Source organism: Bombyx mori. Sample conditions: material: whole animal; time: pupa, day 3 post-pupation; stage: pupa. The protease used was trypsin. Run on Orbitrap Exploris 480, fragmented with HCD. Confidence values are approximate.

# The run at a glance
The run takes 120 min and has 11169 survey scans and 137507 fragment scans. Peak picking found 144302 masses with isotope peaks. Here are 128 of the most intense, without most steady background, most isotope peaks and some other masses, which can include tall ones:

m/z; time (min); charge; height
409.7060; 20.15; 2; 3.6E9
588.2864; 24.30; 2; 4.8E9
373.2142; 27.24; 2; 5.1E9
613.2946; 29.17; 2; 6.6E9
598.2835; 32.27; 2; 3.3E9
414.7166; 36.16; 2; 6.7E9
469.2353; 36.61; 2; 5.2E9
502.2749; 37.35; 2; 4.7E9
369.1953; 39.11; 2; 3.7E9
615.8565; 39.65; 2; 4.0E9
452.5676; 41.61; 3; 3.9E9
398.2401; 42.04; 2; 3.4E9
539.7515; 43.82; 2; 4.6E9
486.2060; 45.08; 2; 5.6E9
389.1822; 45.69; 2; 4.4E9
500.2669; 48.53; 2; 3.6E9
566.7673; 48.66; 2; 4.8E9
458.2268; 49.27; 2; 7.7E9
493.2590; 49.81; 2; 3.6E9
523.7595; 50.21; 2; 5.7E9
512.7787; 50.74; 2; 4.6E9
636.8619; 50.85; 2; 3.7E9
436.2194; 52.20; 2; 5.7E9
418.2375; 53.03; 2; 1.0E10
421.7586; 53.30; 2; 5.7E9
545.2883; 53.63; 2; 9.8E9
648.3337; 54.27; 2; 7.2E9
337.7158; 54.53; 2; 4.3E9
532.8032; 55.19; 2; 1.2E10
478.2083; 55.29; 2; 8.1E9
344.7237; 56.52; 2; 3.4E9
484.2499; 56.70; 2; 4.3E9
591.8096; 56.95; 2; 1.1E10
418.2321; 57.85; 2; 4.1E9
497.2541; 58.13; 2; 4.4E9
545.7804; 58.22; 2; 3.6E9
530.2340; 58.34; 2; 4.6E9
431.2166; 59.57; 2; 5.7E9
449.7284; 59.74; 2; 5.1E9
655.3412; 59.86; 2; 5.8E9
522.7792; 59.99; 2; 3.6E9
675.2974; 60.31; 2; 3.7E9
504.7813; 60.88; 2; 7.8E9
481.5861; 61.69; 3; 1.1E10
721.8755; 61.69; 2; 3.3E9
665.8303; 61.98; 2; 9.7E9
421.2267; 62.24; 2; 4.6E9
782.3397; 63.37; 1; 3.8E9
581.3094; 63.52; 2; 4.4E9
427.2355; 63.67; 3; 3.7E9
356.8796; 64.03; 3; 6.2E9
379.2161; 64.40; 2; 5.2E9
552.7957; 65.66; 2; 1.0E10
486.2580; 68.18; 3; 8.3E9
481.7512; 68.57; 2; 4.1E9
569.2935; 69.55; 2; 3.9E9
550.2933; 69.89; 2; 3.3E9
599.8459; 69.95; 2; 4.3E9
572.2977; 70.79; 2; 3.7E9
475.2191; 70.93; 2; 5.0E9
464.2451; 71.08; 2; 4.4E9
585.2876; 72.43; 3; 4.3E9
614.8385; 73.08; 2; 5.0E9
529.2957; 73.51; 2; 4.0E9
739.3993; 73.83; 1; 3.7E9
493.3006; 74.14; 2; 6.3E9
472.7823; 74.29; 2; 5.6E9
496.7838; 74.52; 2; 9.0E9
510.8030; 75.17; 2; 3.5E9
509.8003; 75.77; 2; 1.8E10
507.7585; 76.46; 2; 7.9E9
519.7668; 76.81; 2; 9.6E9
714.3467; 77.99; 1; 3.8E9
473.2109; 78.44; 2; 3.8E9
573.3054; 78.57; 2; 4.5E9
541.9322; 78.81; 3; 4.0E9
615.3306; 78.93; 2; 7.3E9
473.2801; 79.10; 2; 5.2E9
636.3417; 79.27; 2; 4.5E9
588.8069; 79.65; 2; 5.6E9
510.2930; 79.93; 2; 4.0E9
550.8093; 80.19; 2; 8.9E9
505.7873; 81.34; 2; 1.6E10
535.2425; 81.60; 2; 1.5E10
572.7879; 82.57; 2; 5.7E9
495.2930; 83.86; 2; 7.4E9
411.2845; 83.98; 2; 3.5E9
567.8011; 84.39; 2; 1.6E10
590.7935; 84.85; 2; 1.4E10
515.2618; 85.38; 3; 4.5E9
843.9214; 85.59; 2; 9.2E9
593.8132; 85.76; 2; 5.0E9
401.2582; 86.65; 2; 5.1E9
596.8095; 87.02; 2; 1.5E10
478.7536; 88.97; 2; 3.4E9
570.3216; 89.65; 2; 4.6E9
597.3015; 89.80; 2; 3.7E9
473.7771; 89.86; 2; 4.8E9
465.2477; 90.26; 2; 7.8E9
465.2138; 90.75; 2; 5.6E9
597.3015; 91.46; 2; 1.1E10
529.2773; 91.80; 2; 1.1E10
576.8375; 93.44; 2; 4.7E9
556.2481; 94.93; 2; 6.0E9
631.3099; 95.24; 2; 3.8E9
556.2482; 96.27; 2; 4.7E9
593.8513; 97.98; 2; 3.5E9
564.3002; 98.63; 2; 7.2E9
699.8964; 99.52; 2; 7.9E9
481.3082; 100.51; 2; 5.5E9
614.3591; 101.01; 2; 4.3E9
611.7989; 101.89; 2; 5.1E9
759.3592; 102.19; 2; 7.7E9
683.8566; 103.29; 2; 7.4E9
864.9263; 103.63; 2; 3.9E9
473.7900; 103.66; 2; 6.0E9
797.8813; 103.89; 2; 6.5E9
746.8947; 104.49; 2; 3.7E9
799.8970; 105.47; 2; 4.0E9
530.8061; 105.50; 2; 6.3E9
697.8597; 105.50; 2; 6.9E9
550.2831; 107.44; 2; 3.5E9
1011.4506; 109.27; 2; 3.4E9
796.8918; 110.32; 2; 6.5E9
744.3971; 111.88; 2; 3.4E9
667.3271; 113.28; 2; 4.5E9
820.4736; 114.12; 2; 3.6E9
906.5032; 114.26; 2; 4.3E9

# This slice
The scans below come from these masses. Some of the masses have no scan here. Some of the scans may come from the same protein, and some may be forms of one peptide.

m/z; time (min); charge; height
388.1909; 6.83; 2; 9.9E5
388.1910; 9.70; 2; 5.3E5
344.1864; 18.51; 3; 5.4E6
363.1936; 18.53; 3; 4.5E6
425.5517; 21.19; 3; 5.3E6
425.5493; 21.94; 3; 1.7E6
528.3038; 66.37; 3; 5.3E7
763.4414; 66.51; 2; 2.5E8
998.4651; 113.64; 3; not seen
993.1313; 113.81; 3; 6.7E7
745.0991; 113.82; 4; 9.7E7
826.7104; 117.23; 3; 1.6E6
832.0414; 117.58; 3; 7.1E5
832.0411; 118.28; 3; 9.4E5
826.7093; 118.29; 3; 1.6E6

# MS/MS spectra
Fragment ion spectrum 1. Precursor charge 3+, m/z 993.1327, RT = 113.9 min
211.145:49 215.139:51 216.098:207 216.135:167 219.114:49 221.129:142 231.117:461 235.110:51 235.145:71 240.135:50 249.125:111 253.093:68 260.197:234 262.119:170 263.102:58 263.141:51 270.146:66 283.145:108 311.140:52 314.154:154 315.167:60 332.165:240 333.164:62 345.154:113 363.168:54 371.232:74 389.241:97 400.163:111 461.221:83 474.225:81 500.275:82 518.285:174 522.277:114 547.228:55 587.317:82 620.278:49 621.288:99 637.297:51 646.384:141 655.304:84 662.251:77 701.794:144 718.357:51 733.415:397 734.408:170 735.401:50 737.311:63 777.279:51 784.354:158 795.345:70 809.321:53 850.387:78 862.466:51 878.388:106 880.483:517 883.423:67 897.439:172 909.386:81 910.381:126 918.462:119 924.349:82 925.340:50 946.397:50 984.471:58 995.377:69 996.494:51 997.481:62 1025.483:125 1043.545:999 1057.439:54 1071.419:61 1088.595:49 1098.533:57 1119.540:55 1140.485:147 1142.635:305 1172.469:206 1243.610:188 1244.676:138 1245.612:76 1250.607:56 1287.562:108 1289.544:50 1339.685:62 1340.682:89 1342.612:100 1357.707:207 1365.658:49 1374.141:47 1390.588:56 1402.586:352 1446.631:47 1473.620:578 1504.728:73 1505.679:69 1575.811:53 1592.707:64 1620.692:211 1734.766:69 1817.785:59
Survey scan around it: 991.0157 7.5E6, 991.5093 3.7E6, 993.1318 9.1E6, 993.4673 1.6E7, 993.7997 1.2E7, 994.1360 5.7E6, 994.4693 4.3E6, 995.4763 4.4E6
Peak assignments: 260.20 -> y2 +LK, 389.24 -> y3 +E, 518.29 -> y4 +E, 646.38 -> y5 +K, 733.42 -> y6 +S, 880.48 -> y7 +F, 1043.55 -> y8 +Y, 522.28 -> y8 2+, 1357.71 -> y11 +NTV, 1575.81 -> y13 +AF, 1374.14 -> y22 2+, 231.12 -> b2 +MV, 332.17 -> b3 +T, 878.39 -> b7, 1140.49 -> b9 +FD, 1287.56 -> b10 +F, 1402.59 -> b11 +D, 701.79 -> b11 2+, 1473.62 -> b12 +A, 737.31 -> b12 2+, 1620.69 -> b13 +F, 371.23 -> y3-H2O, 500.28 -> y4-H2O, 862.47 -> y7-H2O, 1339.69 -> y11-H2O, 1340.68 -> y11-NH3, 314.15 -> b3-H2O, 461.22 -> b4-H2O, 1817.79 -> b15-H2O, 909.39 -> b15-H2O 2+, 216.10 -> int. NT, 216.14 -> int. SK, 219.11 -> int. AF, 221.13 -> int. TF-CO, 235.11 -> int. FS, 235.15 -> int. VY-CO, 249.13 -> int. TF, 253.09 -> int. DH, 262.12 -> int. FN, 263.10 -> int. FD, 263.14 -> int. VY, 283.15 -> int. YF-CO, 311.14 -> int. YF, 315.17 -> int. NTV, 363.17 -> int. FNT, 400.16 -> int. FDH, 547.23 -> int. FFDH
Peptide call: MVTFFDHFDFDAFNTVYFSKEELK
Confidence: confident
From: Arylphorin (100862800, G9I6Y1)

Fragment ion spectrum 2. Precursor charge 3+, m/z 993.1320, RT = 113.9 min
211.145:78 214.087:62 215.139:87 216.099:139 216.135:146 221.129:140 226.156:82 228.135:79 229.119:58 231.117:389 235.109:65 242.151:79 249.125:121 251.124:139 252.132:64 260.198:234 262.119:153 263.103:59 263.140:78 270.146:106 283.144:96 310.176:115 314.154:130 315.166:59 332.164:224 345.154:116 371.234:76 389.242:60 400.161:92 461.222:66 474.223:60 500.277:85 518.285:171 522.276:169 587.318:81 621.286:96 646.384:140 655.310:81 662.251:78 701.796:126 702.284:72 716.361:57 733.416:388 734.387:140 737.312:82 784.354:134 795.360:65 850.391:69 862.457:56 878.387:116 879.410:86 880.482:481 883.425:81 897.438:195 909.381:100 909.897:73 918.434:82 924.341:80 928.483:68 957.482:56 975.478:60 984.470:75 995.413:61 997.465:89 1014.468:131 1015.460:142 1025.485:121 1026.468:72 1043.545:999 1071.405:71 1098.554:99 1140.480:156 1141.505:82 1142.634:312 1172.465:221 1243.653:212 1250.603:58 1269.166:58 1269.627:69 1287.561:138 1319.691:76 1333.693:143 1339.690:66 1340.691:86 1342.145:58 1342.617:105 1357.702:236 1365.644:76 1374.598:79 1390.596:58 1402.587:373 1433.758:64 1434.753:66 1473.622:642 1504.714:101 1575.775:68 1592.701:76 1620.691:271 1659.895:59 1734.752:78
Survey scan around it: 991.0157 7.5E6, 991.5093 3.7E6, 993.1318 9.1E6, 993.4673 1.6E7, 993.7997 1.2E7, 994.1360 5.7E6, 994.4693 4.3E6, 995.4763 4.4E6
Same precursor as scan 1 and at about the same time. Shared peaks include that scan's y3, y4, y5, y6, y7, y8, y8 2+ and y11.
Peak assignments: 260.20 -> y2 +LK, 389.24 -> y3 +E, 518.29 -> y4 +E, 646.38 -> y5 +K, 733.42 -> y6 +S, 880.48 -> y7 +F, 1043.55 -> y8 +Y, 522.28 -> y8 2+, 1243.65 -> y10 +TV, 1357.70 -> y11 +N, 231.12 -> b2 +MV, 332.16 -> b3 +T, 878.39 -> b7, 1140.48 -> b9 +FD, 1287.56 -> b10 +F, 1402.59 -> b11 +D, 701.80 -> b11 2+, 1473.62 -> b12 +A, 737.31 -> b12 2+, 1620.69 -> b13 +F, 1734.75 -> b14 +N, 371.23 -> y3-H2O, 500.28 -> y4-H2O, 862.46 -> y7-H2O, 1339.69 -> y11-H2O, 1340.69 -> y11-NH3, 1365.64 -> y22-NH3 2+, 314.15 -> b3-H2O, 461.22 -> b4-H2O, 909.38 -> b15-H2O 2+, 850.39 -> a7, 1592.70 -> a13, 216.10 -> int. NT, 216.14 -> int. SK, 221.13 -> int. TF-CO, 235.11 -> int. FS, 249.13 -> int. TF, 262.12 -> int. FN, 263.10 -> int. FD, 263.14 -> int. VY, 315.17 -> int. NTV, 400.16 -> int. FDH, 474.22 -> int. SKEE
Peptide call: MVTFFDHFDFDAFNTVYFSKEELK
Confidence: confident
From: Arylphorin (100862800, G9I6Y1)

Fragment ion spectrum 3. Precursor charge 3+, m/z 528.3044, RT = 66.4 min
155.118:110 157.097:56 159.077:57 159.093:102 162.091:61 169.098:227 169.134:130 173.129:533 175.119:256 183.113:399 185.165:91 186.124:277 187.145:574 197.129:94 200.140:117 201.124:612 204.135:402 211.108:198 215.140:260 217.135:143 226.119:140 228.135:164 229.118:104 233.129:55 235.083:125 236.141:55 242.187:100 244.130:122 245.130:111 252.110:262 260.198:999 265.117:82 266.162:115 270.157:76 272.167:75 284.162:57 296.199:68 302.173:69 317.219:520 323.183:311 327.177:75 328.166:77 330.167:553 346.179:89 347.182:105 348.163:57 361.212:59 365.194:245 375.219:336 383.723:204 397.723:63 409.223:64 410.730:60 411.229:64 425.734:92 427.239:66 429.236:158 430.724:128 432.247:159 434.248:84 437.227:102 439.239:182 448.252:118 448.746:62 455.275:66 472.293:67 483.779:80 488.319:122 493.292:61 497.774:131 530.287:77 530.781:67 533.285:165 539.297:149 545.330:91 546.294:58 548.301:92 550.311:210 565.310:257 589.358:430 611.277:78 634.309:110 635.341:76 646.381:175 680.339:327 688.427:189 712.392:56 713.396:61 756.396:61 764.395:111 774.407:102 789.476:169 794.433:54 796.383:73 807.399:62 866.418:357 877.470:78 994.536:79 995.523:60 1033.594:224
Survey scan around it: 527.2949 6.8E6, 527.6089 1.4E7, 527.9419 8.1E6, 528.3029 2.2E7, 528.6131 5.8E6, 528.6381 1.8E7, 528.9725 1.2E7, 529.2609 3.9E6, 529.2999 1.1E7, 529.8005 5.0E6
Peak assignments: 260.20 -> y2 +IK, 589.36 -> y5 +TID, 688.43 -> y6 +V, 789.48 -> y7 +T, 1033.59 -> y9 +PF, 228.14 -> b2 +LN, 365.19 -> b3 +H, 550.31 -> b4 +K(+57.02), 794.43 -> b6 +PF, 397.72 -> b6 2+, 497.77 -> b8 2+ +TV, 548.30 -> b9 2+ +T, 242.19 -> y2-H2O, 211.11 -> b2-NH3, 347.18 -> b3-H2O, 348.16 -> b3-NH3, 533.29 -> b4-NH3, 877.47 -> b7-H2O, 439.24 -> b7-H2O 2+, 539.30 -> b9-H2O 2+, 200.14 -> a2, 284.16 -> int. TVT-H2O, 302.17 -> int. TVT, 328.17 -> int. PFT-H2O, 330.17 -> int. TID, 346.18 -> int. PFT, 429.24 -> int. VTID, 437.23 -> int. NHK(+57.02), 546.29 -> int. PFTVT
Peptide call: LNHK(+57.02)PFTVTIDIK
Confidence: leaning
From: Arylphorin (100862800, G9I6Y1), if the peptide is right

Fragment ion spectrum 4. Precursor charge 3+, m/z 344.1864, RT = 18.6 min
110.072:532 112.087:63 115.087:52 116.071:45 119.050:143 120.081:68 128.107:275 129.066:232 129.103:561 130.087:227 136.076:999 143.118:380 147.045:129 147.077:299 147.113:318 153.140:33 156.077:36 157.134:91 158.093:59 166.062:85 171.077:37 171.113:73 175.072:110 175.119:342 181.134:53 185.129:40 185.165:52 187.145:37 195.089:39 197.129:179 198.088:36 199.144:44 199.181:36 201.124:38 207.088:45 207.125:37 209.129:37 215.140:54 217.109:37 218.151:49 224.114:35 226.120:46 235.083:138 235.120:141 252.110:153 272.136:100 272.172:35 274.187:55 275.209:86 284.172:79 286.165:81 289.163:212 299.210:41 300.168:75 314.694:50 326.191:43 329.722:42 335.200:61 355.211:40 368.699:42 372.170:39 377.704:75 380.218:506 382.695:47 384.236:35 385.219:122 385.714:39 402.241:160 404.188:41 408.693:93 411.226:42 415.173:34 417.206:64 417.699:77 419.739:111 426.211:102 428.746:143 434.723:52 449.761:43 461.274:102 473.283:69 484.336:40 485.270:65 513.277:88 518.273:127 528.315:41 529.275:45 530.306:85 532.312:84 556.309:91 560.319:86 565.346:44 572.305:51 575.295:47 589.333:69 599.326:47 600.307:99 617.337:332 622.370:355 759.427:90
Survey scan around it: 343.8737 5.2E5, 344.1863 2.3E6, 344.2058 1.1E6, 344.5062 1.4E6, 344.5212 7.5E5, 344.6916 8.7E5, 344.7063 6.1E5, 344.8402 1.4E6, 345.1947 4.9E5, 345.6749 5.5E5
Peak assignments: 175.12 -> y1 +R, 274.19 -> y2 +V, 565.35 -> y4 +YK, 622.37 -> y5 +G, 759.43 -> y6 +H, 380.22 -> y6 2+, 428.75 -> y7 2+ +P, 286.17 -> y7 3+, 175.07 -> b2 +SS, 158.09 -> y1-NH3, 147.08 -> a2, 110.07 -> imm. H, 112.09 -> imm. R-NH3, 136.08 -> imm. Y
Peptide call: SSPHGYKVR
Confidence: confident
From: Arylphorin (100862800, G9I6Y1)

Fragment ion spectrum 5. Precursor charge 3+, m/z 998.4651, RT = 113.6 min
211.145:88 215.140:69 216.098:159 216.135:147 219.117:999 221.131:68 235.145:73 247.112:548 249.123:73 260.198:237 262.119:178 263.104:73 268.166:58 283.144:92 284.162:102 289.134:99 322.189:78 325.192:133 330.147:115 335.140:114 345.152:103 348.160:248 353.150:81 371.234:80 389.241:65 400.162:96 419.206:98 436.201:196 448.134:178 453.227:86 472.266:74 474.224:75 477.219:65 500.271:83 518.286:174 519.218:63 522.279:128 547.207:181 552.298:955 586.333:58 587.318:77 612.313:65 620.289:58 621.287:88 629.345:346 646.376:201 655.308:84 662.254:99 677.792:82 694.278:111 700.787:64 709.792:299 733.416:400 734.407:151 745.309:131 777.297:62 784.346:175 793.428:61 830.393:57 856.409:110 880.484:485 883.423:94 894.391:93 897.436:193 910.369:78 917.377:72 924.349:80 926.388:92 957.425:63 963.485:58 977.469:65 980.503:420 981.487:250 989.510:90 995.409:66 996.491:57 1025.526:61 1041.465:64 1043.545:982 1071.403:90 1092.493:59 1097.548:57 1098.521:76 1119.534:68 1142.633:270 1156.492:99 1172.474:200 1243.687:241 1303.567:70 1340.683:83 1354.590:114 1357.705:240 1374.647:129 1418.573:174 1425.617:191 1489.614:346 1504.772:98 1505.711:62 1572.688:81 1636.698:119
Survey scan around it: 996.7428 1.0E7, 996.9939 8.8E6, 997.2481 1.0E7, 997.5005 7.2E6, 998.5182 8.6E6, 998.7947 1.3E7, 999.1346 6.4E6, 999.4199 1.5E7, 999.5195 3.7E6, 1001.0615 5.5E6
Relative to scan 1, the neutral mass is about 16.00 Da heavier. The peaks in common include scan 1's y3, y4, y5, y6, y7, y8, y8 2+ and y11. Shifted by that mass: that scan's b2 to 247.11, b3 to 348.16, b7 to 894.39, b9 to 1156.49, b10 to 1303.57.
Peak assignments: 260.20 -> y2 +LK, 389.24 -> y3 +E, 518.29 -> y4 +E, 646.38 -> y5 +K, 733.42 -> y6 +S, 880.48 -> y7 +F, 1043.55 -> y8 +Y, 522.28 -> y8 2+, 1357.71 -> y11 +NTV, 1504.77 -> y12 +F, 247.11 -> b2 +M(+15.99)V, 348.16 -> b3 +T, 894.39 -> b7, 1041.47 -> b8 +F, 1156.49 -> b9 +D, 1303.57 -> b10 +F, 1418.57 -> b11 +D, 709.79 -> b11 2+, 1489.61 -> b12 +A, 745.31 -> b12 2+, 1636.70 -> b13 +F, 926.39 -> b15 2+ +NT, 371.23 -> y3-H2O, 500.27 -> y4-H2O, 629.35 -> y5-NH3, 1025.53 -> y8-H2O, 1340.68 -> y11-NH3, 284.16 -> b3-CH4SO, 330.15 -> b3-H2O, 477.22 -> b4-H2O, 700.79 -> b11-H2O 2+, 1425.62 -> b12-CH4SO, 1572.69 -> b13-CH4SO, 917.38 -> b15-H2O 2+, 219.12 -> a2, 216.10 -> int. NT, 216.14 -> int. SK, 221.13 -> int. TF-CO, 249.12 -> int. TF, 262.12 -> int. FN, 263.10 -> int. FD, 400.16 -> int. FDH, 474.22 -> int. SKEE
Peptide call: M(+15.99)VTFFDHFDFDAFNTVYFSKEELK
Confidence: confident
From: Arylphorin (100862800, G9I6Y1)

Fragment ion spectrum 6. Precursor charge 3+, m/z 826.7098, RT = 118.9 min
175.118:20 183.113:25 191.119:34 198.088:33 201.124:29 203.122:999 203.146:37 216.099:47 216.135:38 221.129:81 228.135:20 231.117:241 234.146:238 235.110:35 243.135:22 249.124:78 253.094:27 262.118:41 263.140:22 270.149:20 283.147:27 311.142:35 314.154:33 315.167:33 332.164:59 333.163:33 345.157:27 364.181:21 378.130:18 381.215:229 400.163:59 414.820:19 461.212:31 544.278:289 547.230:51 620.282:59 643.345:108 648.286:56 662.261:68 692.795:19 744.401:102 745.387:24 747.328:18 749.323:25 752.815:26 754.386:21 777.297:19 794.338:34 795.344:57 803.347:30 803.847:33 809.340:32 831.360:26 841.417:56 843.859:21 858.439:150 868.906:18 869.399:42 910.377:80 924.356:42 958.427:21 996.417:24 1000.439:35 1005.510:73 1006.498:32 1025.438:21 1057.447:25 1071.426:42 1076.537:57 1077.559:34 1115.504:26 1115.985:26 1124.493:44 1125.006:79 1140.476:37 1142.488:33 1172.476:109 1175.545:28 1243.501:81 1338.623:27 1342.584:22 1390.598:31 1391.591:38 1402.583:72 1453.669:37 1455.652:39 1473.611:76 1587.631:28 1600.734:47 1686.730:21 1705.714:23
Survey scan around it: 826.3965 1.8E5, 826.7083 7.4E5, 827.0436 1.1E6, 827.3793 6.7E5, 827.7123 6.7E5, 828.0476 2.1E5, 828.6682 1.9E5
Relative to scan 2, the neutral mass is about 499.27 Da lighter. Recurring here: scan 2's b2, b3, b9, b11 and b12. Moved by the same mass: scan 2's y6 to 234.15 (y2 here), y7 to 381.22 (y3 here), y8 to 544.28 (y4 here), y10 to 744.40 (y6 here), y11 to 858.44 (y7 here).
Peak assignments: 234.15 -> y2 +SK, 381.22 -> y3 +F, 544.28 -> y4 +Y, 643.35 -> y5 +V, 744.40 -> y6 +T, 858.44 -> y7 +N, 1005.51 -> y8 +F, 1076.54 -> y9 +A, 1338.62 -> y11 +FD, 1453.67 -> y12 +D, 1600.73 -> y13 +F, 869.40 -> y14 2+ +H, 1000.44 -> y16 2+ +FD, 1124.49 -> y18 2+ +TF, 231.12 -> b2 +MV, 332.16 -> b3 +T, 1140.48 -> b9, 1402.58 -> b11 +FD, 1473.61 -> b12 +A, 216.14 -> y2-H2O, 364.18 -> y3-NH3, 841.42 -> y7-NH3, 1115.50 -> y18-H2O 2+, 1115.99 -> y18-NH3 2+, 314.15 -> b3-H2O, 692.80 -> b11-H2O 2+, 203.12 -> a2, 183.11 -> int. VT-H2O, 198.09 -> int. NT-H2O, 201.12 -> int. VT, 216.10 -> int. NT, 221.13 -> int. TF-CO, 235.11 -> int. FS, 249.12 -> int. TF, 253.09 -> int. DH, 262.12 -> int. FN, 263.14 -> int. VY, 283.15 -> int. YF-CO, 311.14 -> int. YF, 315.17 -> int. NTV, 378.13 -> int. DFD, 400.16 -> int. FDH, 547.23 -> int. FFDH
Peptide call: MVTFFDHFDFDAFNTVYFSK
Confidence: confident
From: Arylphorin (100862800, G9I6Y1)

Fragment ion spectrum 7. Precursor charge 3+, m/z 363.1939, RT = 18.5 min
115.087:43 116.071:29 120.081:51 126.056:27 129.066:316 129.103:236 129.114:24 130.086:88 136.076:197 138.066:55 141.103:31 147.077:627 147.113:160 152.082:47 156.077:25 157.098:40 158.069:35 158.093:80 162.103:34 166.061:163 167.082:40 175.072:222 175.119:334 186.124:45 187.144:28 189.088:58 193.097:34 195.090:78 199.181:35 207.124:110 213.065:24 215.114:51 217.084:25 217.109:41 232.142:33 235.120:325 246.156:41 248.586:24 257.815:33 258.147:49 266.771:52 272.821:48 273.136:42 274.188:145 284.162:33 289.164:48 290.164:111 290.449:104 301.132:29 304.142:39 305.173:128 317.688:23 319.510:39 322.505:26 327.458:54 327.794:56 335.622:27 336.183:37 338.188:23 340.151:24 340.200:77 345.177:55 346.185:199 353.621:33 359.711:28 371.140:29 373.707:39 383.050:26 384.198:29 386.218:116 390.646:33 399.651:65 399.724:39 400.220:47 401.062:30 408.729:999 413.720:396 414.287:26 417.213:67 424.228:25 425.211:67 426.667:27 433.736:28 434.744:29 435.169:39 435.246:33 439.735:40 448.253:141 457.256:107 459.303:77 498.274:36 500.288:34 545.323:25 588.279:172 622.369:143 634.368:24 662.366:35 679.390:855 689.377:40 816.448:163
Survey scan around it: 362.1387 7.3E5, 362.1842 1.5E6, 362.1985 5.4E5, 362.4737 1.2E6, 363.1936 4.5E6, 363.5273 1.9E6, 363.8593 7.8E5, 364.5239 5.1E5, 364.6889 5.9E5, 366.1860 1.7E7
Against scan 4, the neutral mass is about 57.02 Da heavier. Shared peaks include that scan's b2, y1 and y2. Moved by the same mass, divided by the ion's charge: that scan's y4 to 622.37, y5 to 679.39, y6 to 816.45, y6 2+ to 408.73, y7 2+ to 457.26.
Peak assignments: 175.12 -> y1 +R, 274.19 -> y2 +V, 459.30 -> y3 +K(+57.02), 622.37 -> y4 +Y, 679.39 -> y5 +G, 340.20 -> y5 2+, 816.45 -> y6 +H, 408.73 -> y6 2+, 272.82 -> y6 3+, 457.26 -> y7 2+ +P, 305.17 -> y7 3+, 175.07 -> b2 +SS, 158.09 -> y1-NH3, 662.37 -> y5-NH3, 400.22 -> y6-NH3 2+, 147.08 -> a2, 195.09 -> int. HG, 207.12 -> int. PH-CO, 235.12 -> int. PH, 448.25 -> int. YK(+57.02)V, 129.11 -> imm. R, 136.08 -> imm. Y
Peptide call: SSPHGYK(+57.02)VR
Confidence: fairly confident
From: Arylphorin (100862800, G9I6Y1)

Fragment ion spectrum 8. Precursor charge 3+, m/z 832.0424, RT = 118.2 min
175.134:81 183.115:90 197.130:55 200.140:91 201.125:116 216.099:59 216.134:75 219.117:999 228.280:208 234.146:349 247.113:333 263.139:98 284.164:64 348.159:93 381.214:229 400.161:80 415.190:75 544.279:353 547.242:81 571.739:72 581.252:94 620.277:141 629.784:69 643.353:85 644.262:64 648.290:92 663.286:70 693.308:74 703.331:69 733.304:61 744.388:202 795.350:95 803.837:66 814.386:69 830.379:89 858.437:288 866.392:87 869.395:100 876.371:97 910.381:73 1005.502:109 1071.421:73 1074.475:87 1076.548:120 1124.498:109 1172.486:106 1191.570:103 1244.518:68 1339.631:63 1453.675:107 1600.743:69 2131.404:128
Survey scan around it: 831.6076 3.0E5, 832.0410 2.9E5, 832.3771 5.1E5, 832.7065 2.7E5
Against scan 6, this peptide measures about 16.00 Da heavier. Shared peaks include that scan's y6, y7, y8, y9, y12, y13, y14 2+ and y18 2+. Shifted by that mass: that scan's b2 to 247.11, b3 to 348.16.
Peak assignments: 234.15 -> y2 +SK, 381.21 -> y3 +F, 544.28 -> y4 +Y, 643.35 -> y5 +V, 744.39 -> y6 +T, 858.44 -> y7 +N, 1005.50 -> y8 +F, 1076.55 -> y9 +A, 1191.57 -> y10 +D, 1453.68 -> y12 +DF, 1600.74 -> y13 +F, 869.40 -> y14 2+ +H, 1124.50 -> y18 2+, 247.11 -> b2 +M(+15.99)V, 348.16 -> b3 +T, 216.13 -> y2-H2O, 183.12 -> b2-CH4SO, 830.38 -> b7-CH4SO, 876.37 -> b7-H2O, 219.12 -> a2, 201.13 -> int. VT, 216.10 -> int. NT, 263.14 -> int. VY, 400.16 -> int. FDH
Peptide call: M(+15.99)VTFFDHFDFDAFNTVYFSK
Confidence: confident
From: Arylphorin (100862800, G9I6Y1)

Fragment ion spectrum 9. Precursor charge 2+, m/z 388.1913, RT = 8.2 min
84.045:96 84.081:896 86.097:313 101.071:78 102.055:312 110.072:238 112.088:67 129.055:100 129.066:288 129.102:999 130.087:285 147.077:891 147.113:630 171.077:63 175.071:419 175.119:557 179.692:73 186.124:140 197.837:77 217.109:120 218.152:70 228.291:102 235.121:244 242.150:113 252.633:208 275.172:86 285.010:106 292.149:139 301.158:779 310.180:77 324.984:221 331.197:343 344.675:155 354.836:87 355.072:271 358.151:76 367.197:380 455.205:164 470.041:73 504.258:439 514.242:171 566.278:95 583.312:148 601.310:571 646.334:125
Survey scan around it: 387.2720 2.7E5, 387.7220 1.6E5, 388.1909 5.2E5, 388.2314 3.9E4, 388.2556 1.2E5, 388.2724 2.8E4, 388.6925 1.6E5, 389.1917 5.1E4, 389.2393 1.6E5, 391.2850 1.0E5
Compared with scan 4, the neutral mass is about 255.17 Da lighter. The peaks in common include scan 4's b2. Moved by the same mass, divided by the ion's charge: that scan's y4 to 310.18 (y2 here), y5 to 367.20 (y3 here), y6 to 504.26 (y4 here), y6 2+ to 252.63 (y4 2+ here), y7 2+ to 301.16 (y5 2+ here).
Peak assignments: 147.11 -> y1 +K, 310.18 -> y2 +Y, 367.20 -> y3 +G, 504.26 -> y4 +H, 252.63 -> y4 2+, 601.31 -> y5 +P, 301.16 -> y5 2+, 344.68 -> y6 2+ +S, 175.07 -> b2 +SS, 129.10 -> y1-H2O, 130.09 -> y1-NH3, 147.08 -> a2, 235.12 -> int. PH, 358.15 -> int. HGY, 455.21 -> int. PHGY, 84.08 -> imm. K-NH3, 110.07 -> imm. H
Peptide call: SSPHGYK
Confidence: confident
From: Arylphorin (100862800, G9I6Y1)

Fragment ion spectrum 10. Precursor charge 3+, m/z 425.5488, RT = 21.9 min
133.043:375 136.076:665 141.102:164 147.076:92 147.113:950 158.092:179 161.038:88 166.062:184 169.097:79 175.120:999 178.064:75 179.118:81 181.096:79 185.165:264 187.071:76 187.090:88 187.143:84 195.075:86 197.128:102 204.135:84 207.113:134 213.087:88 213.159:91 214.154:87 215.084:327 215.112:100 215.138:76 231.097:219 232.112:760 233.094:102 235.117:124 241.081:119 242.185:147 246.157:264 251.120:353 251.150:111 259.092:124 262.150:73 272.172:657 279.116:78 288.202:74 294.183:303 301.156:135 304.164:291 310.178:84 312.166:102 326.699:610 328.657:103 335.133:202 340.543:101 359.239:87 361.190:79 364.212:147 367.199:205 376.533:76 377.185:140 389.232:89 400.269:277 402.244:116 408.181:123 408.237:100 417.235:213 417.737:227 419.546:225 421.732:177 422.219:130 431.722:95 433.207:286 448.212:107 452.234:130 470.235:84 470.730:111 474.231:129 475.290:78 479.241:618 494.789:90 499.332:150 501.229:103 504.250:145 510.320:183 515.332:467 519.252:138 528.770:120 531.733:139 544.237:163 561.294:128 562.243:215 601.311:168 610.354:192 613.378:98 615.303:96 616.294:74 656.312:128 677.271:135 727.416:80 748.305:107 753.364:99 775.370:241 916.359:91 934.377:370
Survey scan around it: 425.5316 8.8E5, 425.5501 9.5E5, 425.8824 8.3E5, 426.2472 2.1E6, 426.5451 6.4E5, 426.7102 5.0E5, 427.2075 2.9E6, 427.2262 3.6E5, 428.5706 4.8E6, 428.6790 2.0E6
Compared with scan 9, the neutral mass is about 499.26 Da heavier. The peaks in common include scan 9's y1, y2, y3, y4, y5 and y5 2+.
Peak assignments: 147.11 -> y1 +K, 310.18 -> y2 +Y, 367.20 -> y3 +G, 504.25 -> y4 +H, 601.31 -> y5 +P, 301.16 -> y5 2+, 775.37 -> y7 +SS, 452.23 -> y8 2+ +K, 259.09 -> b2 +EE, 147.08 -> y2-NH3 2+, 241.08 -> b2-H2O, 656.31 -> b6-H2O, 753.36 -> b7-H2O, 377.19 -> b7-H2O 2+, 474.23 -> b9-H2O 2+, 231.10 -> a2, 419.55 -> parent-H2O 3+, 136.08 -> imm. Y
Peptide call: EELKSSPHGYK
Confidence: fairly confident
From: Arylphorin (100862800, G9I6Y1)

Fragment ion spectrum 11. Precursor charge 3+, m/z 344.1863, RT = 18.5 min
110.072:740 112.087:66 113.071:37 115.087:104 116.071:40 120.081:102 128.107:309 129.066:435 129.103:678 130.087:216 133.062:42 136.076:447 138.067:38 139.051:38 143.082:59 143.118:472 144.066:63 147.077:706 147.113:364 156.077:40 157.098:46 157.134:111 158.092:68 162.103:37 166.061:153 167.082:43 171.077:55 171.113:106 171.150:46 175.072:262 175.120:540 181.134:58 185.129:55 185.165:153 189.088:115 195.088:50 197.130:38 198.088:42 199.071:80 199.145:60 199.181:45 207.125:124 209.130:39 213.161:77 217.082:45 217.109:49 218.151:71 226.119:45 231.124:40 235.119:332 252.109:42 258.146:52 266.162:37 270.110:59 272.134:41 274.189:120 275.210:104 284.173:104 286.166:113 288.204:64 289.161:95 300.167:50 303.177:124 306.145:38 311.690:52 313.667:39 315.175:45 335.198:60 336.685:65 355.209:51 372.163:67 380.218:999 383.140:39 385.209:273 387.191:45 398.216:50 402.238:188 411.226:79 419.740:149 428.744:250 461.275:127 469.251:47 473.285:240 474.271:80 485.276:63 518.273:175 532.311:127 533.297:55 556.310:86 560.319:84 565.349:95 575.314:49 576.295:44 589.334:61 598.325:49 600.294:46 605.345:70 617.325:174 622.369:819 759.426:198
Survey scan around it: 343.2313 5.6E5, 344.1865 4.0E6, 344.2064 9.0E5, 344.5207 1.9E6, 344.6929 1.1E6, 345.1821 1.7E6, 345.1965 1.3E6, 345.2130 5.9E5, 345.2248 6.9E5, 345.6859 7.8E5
Same precursor as scan 4 and at about the same time. Shared peaks include scan 4's y1, y2, y4, y5, y6, y6 2+, y7 2+ and y7 3+.
Peak assignments: 175.12 -> y1 +R, 274.19 -> y2 +V, 565.35 -> y4 +YK, 622.37 -> y5 +G, 311.69 -> y5 2+, 759.43 -> y6 +H, 380.22 -> y6 2+, 428.74 -> y7 2+ +P, 286.17 -> y7 3+, 315.18 -> y8 3+ +S, 175.07 -> b2 +SS, 158.09 -> y1-NH3, 605.35 -> y5-NH3, 303.18 -> y5-NH3 2+, 147.08 -> a2, 110.07 -> imm. H, 112.09 -> imm. R-NH3, 136.08 -> imm. Y
Peptide call: SSPHGYKVR
Confidence: confident
From: Arylphorin (100862800, G9I6Y1)

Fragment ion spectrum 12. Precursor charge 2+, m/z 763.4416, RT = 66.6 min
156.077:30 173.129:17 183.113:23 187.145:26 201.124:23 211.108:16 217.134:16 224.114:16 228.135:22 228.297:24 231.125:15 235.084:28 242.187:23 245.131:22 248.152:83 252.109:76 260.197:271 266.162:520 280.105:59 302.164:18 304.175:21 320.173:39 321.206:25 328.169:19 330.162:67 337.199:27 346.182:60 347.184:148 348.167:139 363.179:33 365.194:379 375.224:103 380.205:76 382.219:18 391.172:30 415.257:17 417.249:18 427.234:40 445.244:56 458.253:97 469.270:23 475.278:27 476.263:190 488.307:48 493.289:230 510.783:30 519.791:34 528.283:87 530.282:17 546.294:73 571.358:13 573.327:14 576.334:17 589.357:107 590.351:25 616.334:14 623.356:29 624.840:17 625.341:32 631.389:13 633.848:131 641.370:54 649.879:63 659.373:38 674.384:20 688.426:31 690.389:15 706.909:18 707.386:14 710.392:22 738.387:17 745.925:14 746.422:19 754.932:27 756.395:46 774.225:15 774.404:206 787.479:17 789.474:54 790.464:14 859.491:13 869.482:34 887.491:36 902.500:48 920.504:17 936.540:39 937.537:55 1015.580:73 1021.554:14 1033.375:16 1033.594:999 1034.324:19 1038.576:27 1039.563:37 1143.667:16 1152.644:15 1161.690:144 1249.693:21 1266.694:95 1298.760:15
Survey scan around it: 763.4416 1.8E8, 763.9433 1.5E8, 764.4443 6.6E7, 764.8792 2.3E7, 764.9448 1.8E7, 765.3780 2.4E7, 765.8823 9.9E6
Peak assignments: 260.20 -> y2 +IK, 375.22 -> y3 +D, 488.31 -> y4 +I, 589.36 -> y5 +T, 688.43 -> y6 +V, 789.47 -> y7 +T, 936.54 -> y8 +F, 1033.59 -> y9 +P, 1161.69 -> y10 +K, 1298.76 -> y11 +H, 649.88 -> y11 2+, 228.14 -> b2 +LN, 365.19 -> b3 +H, 493.29 -> b4 +K, 469.27 -> b8 2+, 1038.58 -> b9 +T, 519.79 -> b9 2+, 576.33 -> b10 2+ +I, 1266.69 -> b11 +D, 633.85 -> b11 2+, 690.39 -> b12 2+ +I, 242.19 -> y2-H2O, 1015.58 -> y9-H2O, 641.37 -> y11-NH3 2+, 211.11 -> b2-NH3, 347.18 -> b3-H2O, 348.17 -> b3-NH3, 475.28 -> b4-H2O, 476.26 -> b4-NH3, 920.50 -> b8-NH3, 1021.55 -> b9-NH3, 510.78 -> b9-H2O 2+, 624.84 -> b11-H2O 2+, 337.20 -> a3, 754.93 -> parent-NH3 2+, 173.13 -> int. TV-CO, 183.11 -> int. TV-H2O, 201.12 -> int. TV, 217.13 -> int. PF-CO, 224.11 -> int. NH-CO, 245.13 -> int. PF, 252.11 -> int. NH, 266.16 -> int. HK, 380.21 -> int. NHK, 415.26 -> int. TVTI, 445.24 -> int. PFTV, 546.29 -> int. PFTVT, 659.37 -> int. PFTVTI
Peptide call: LNHKPFTVTIDIK
Confidence: confident
From: Arylphorin (100862800, G9I6Y1)

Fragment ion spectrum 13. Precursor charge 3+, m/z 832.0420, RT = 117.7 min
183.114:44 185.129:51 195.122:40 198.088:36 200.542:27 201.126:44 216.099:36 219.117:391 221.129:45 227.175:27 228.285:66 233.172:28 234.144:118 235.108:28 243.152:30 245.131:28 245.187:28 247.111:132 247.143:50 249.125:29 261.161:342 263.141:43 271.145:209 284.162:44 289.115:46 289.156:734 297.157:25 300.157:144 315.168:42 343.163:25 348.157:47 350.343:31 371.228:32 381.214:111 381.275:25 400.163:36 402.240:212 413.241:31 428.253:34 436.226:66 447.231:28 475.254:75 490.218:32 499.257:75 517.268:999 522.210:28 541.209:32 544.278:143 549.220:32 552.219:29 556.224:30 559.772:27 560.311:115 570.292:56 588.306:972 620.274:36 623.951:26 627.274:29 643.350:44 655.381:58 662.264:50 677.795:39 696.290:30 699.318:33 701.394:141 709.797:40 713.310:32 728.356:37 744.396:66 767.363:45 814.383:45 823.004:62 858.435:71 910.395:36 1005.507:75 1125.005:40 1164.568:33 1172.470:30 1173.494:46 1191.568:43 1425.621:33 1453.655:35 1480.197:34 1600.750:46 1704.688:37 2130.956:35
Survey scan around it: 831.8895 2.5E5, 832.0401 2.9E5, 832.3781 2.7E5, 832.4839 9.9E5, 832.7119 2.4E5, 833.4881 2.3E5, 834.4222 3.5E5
Same precursor as scan 8. Shared peaks include that scan's y4, y5, y6, y7, y8, y10, y12 and y13.
Peak assignments: 234.14 -> y2 +SK, 381.21 -> y3 +F, 544.28 -> y4 +Y, 643.35 -> y5 +V, 744.40 -> y6 +T, 858.44 -> y7 +N, 1005.51 -> y8 +F, 1191.57 -> y10 +DA, 1453.66 -> y12 +DF, 1600.75 -> y13 +F, 247.11 -> b2 +M(+15.99)V, 348.16 -> b3 +T, 709.80 -> b11 2+, 183.11 -> b2-CH4SO, 284.16 -> b3-CH4SO, 1425.62 -> b12-CH4SO, 219.12 -> a2
Peptide call: M(+15.99)VTFFDHFDFDAFNTVYFSK
Confidence: confident
From: Arylphorin (100862800, G9I6Y1)

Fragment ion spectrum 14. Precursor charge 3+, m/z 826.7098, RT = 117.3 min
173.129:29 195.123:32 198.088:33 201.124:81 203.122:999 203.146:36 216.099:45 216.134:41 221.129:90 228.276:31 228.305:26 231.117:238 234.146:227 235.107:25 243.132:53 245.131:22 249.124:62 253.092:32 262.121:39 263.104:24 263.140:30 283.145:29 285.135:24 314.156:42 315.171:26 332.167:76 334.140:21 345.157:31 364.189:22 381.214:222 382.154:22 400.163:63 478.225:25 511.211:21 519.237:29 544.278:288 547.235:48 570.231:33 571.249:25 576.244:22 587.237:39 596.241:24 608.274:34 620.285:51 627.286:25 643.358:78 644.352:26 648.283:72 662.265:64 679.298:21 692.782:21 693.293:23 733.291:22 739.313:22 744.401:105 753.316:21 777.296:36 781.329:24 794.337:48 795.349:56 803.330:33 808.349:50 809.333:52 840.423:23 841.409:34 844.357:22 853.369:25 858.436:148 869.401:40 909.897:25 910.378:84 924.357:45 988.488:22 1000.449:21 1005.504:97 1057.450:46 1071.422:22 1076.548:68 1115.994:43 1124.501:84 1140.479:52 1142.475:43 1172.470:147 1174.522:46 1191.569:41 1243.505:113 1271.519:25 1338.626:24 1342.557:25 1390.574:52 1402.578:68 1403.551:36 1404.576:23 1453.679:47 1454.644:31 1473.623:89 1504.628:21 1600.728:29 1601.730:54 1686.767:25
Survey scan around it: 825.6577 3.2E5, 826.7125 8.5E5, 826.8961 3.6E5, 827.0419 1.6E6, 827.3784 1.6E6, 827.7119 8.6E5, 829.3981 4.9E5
The same precursor as scan 6, but 2 min earlier. Recurring here: scan 6's y8, y9, y11, y12, y13, y14 2+, y16 2+ and y18 2+.
Peak assignments: 234.15 -> y2 +SK, 381.21 -> y3 +F, 544.28 -> y4 +Y, 643.36 -> y5 +V, 744.40 -> y6 +T, 858.44 -> y7 +N, 1005.50 -> y8 +F, 1076.55 -> y9 +A, 1191.57 -> y10 +D, 1338.63 -> y11 +F, 1453.68 -> y12 +D, 1600.73 -> y13 +F, 869.40 -> y14 2+ +H, 1000.45 -> y16 2+ +FD, 1124.50 -> y18 2+ +TF, 231.12 -> b2 +MV, 332.17 -> b3 +T, 1140.48 -> b9, 1402.58 -> b11 +FD, 1473.62 -> b12 +A, 216.13 -> y2-H2O, 364.19 -> y3-NH3, 840.42 -> y7-H2O, 841.41 -> y7-NH3, 988.49 -> y8-NH3, 1115.99 -> y18-NH3 2+, 314.16 -> b3-H2O, 692.78 -> b11-H2O 2+, 203.12 -> a2, 173.13 -> int. VT-CO, 198.09 -> int. NT-H2O, 201.12 -> int. VT, 216.10 -> int. NT, 221.13 -> int. TF-CO, 235.11 -> int. FS, 249.12 -> int. TF, 253.09 -> int. DH, 262.12 -> int. FN, 263.10 -> int. FD, 263.14 -> int. VY, 285.14 -> int. HF, 334.14 -> int. FDA, 400.16 -> int. FDH, 547.24 -> int. FFDH, 1601.73 -> y13 isotope
Peptide call: MVTFFDHFDFDAFNTVYFSK
Confidence: confident
From: Arylphorin (100862800, G9I6Y1)

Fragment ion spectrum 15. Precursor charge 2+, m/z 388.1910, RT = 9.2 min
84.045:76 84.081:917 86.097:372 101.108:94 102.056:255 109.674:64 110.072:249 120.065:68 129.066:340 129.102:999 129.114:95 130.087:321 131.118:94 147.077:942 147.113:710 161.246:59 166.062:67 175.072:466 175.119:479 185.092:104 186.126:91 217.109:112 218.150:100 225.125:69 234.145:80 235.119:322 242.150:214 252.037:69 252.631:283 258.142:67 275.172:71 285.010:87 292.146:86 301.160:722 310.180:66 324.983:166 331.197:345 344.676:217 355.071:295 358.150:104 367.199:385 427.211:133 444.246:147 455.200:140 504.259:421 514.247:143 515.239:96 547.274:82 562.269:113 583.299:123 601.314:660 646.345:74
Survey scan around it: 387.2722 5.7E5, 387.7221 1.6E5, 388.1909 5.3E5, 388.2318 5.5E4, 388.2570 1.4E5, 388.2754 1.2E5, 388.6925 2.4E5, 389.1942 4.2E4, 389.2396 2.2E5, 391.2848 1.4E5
The same precursor as scan 9. The peaks in common include scan 9's y1, y2, y3, y4, y4 2+, y5, y5 2+ and y6 2+.
Peak assignments: 147.11 -> y1 +K, 310.18 -> y2 +Y, 367.20 -> y3 +G, 504.26 -> y4 +H, 252.63 -> y4 2+, 601.31 -> y5 +P, 301.16 -> y5 2+, 344.68 -> y6 2+ +S, 175.07 -> b2 +SS, 129.10 -> y1-H2O, 130.09 -> y1-NH3, 147.08 -> a2, 185.09 -> int. SP, 235.12 -> int. PH, 358.15 -> int. HGY, 84.08 -> imm. K-NH3, 101.11 -> imm. K, 110.07 -> imm. H
Peptide call: SSPHGYK
Confidence: confident
From: Arylphorin (100862800, G9I6Y1)

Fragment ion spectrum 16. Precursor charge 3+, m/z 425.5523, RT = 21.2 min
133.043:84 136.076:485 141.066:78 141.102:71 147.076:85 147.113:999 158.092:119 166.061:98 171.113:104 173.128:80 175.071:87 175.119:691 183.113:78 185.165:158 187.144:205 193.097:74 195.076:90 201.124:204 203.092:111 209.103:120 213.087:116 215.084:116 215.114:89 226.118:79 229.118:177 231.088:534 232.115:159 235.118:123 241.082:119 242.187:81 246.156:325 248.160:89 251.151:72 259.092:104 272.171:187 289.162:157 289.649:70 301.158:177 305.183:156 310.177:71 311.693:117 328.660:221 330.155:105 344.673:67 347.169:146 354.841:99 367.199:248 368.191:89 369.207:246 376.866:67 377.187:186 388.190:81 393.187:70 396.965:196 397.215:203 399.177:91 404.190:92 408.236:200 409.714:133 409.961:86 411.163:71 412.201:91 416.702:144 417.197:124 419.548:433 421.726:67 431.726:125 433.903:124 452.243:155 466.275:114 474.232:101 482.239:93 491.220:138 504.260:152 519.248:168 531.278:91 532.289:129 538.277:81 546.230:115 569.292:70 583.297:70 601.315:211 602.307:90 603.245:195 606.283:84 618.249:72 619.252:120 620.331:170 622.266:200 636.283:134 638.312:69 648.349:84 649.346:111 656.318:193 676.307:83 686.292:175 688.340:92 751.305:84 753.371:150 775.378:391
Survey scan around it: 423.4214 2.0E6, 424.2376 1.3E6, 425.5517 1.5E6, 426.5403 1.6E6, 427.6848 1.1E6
Same precursor as scan 10. The peaks in common include scan 10's y1, y2, y3, y4, y5, y5 2+, y7 and y8 2+.
Peak assignments: 147.11 -> y1 +K, 310.18 -> y2 +Y, 367.20 -> y3 +G, 504.26 -> y4 +H, 601.32 -> y5 +P, 301.16 -> y5 2+, 688.34 -> y6 +S, 344.67 -> y6 2+, 775.38 -> y7 +S, 388.19 -> y7 2+, 452.24 -> y8 2+ +K, 259.09 -> b2 +EE, 147.08 -> y2-NH3 2+, 241.08 -> b2-H2O, 569.29 -> b5-H2O, 656.32 -> b6-H2O, 328.66 -> b6-H2O 2+, 753.37 -> b7-H2O, 377.19 -> b7-H2O 2+, 474.23 -> b9-H2O 2+, 419.55 -> parent-H2O 3+, 136.08 -> imm. Y
Peptide call: EELKSSPHGYK
Confidence: confident
From: Arylphorin (100862800, G9I6Y1)

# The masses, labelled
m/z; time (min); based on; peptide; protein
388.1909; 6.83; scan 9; SSPHGYK; Arylphorin (G9I6Y1)
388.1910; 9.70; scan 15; SSPHGYK; Arylphorin (G9I6Y1)
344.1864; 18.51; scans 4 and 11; SSPHGYKVR; Arylphorin (G9I6Y1)
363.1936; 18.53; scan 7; SSPHGYK(+57.02)VR; Arylphorin (G9I6Y1)
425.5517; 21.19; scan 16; EELKSSPHGYK; Arylphorin (G9I6Y1)
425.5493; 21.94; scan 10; EELKSSPHGYK; Arylphorin (G9I6Y1)
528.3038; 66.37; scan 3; LNHK(+57.02)PFTVTIDIK (uncertain); Arylphorin (G9I6Y1), if the peptide is right
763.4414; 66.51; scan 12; LNHKPFTVTIDIK; Arylphorin (G9I6Y1)
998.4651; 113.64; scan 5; M(+15.99)VTFFDHFDFDAFNTVYFSKEELK; Arylphorin (G9I6Y1)
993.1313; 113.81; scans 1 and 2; MVTFFDHFDFDAFNTVYFSKEELK; Arylphorin (G9I6Y1)
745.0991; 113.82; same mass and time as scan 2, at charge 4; MVTFFDHFDFDAFNTVYFSKEELK; Arylphorin (G9I6Y1)
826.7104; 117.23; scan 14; MVTFFDHFDFDAFNTVYFSK; Arylphorin (G9I6Y1)
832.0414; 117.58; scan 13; M(+15.99)VTFFDHFDFDAFNTVYFSK; Arylphorin (G9I6Y1)
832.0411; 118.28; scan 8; M(+15.99)VTFFDHFDFDAFNTVYFSK; Arylphorin (G9I6Y1)
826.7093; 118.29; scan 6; MVTFFDHFDFDAFNTVYFSK; Arylphorin (G9I6Y1)

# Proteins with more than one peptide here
- Scans 1, 2, 4, 5, 6, 7, 8, 9, 10, 11, 12, 13, 14, 15 and 16: 6 peptides of Arylphorin (100862800, G9I6Y1). These scans cover residues 465-497 and 501-513 of its 696 residues. Scan 3 may belong here too.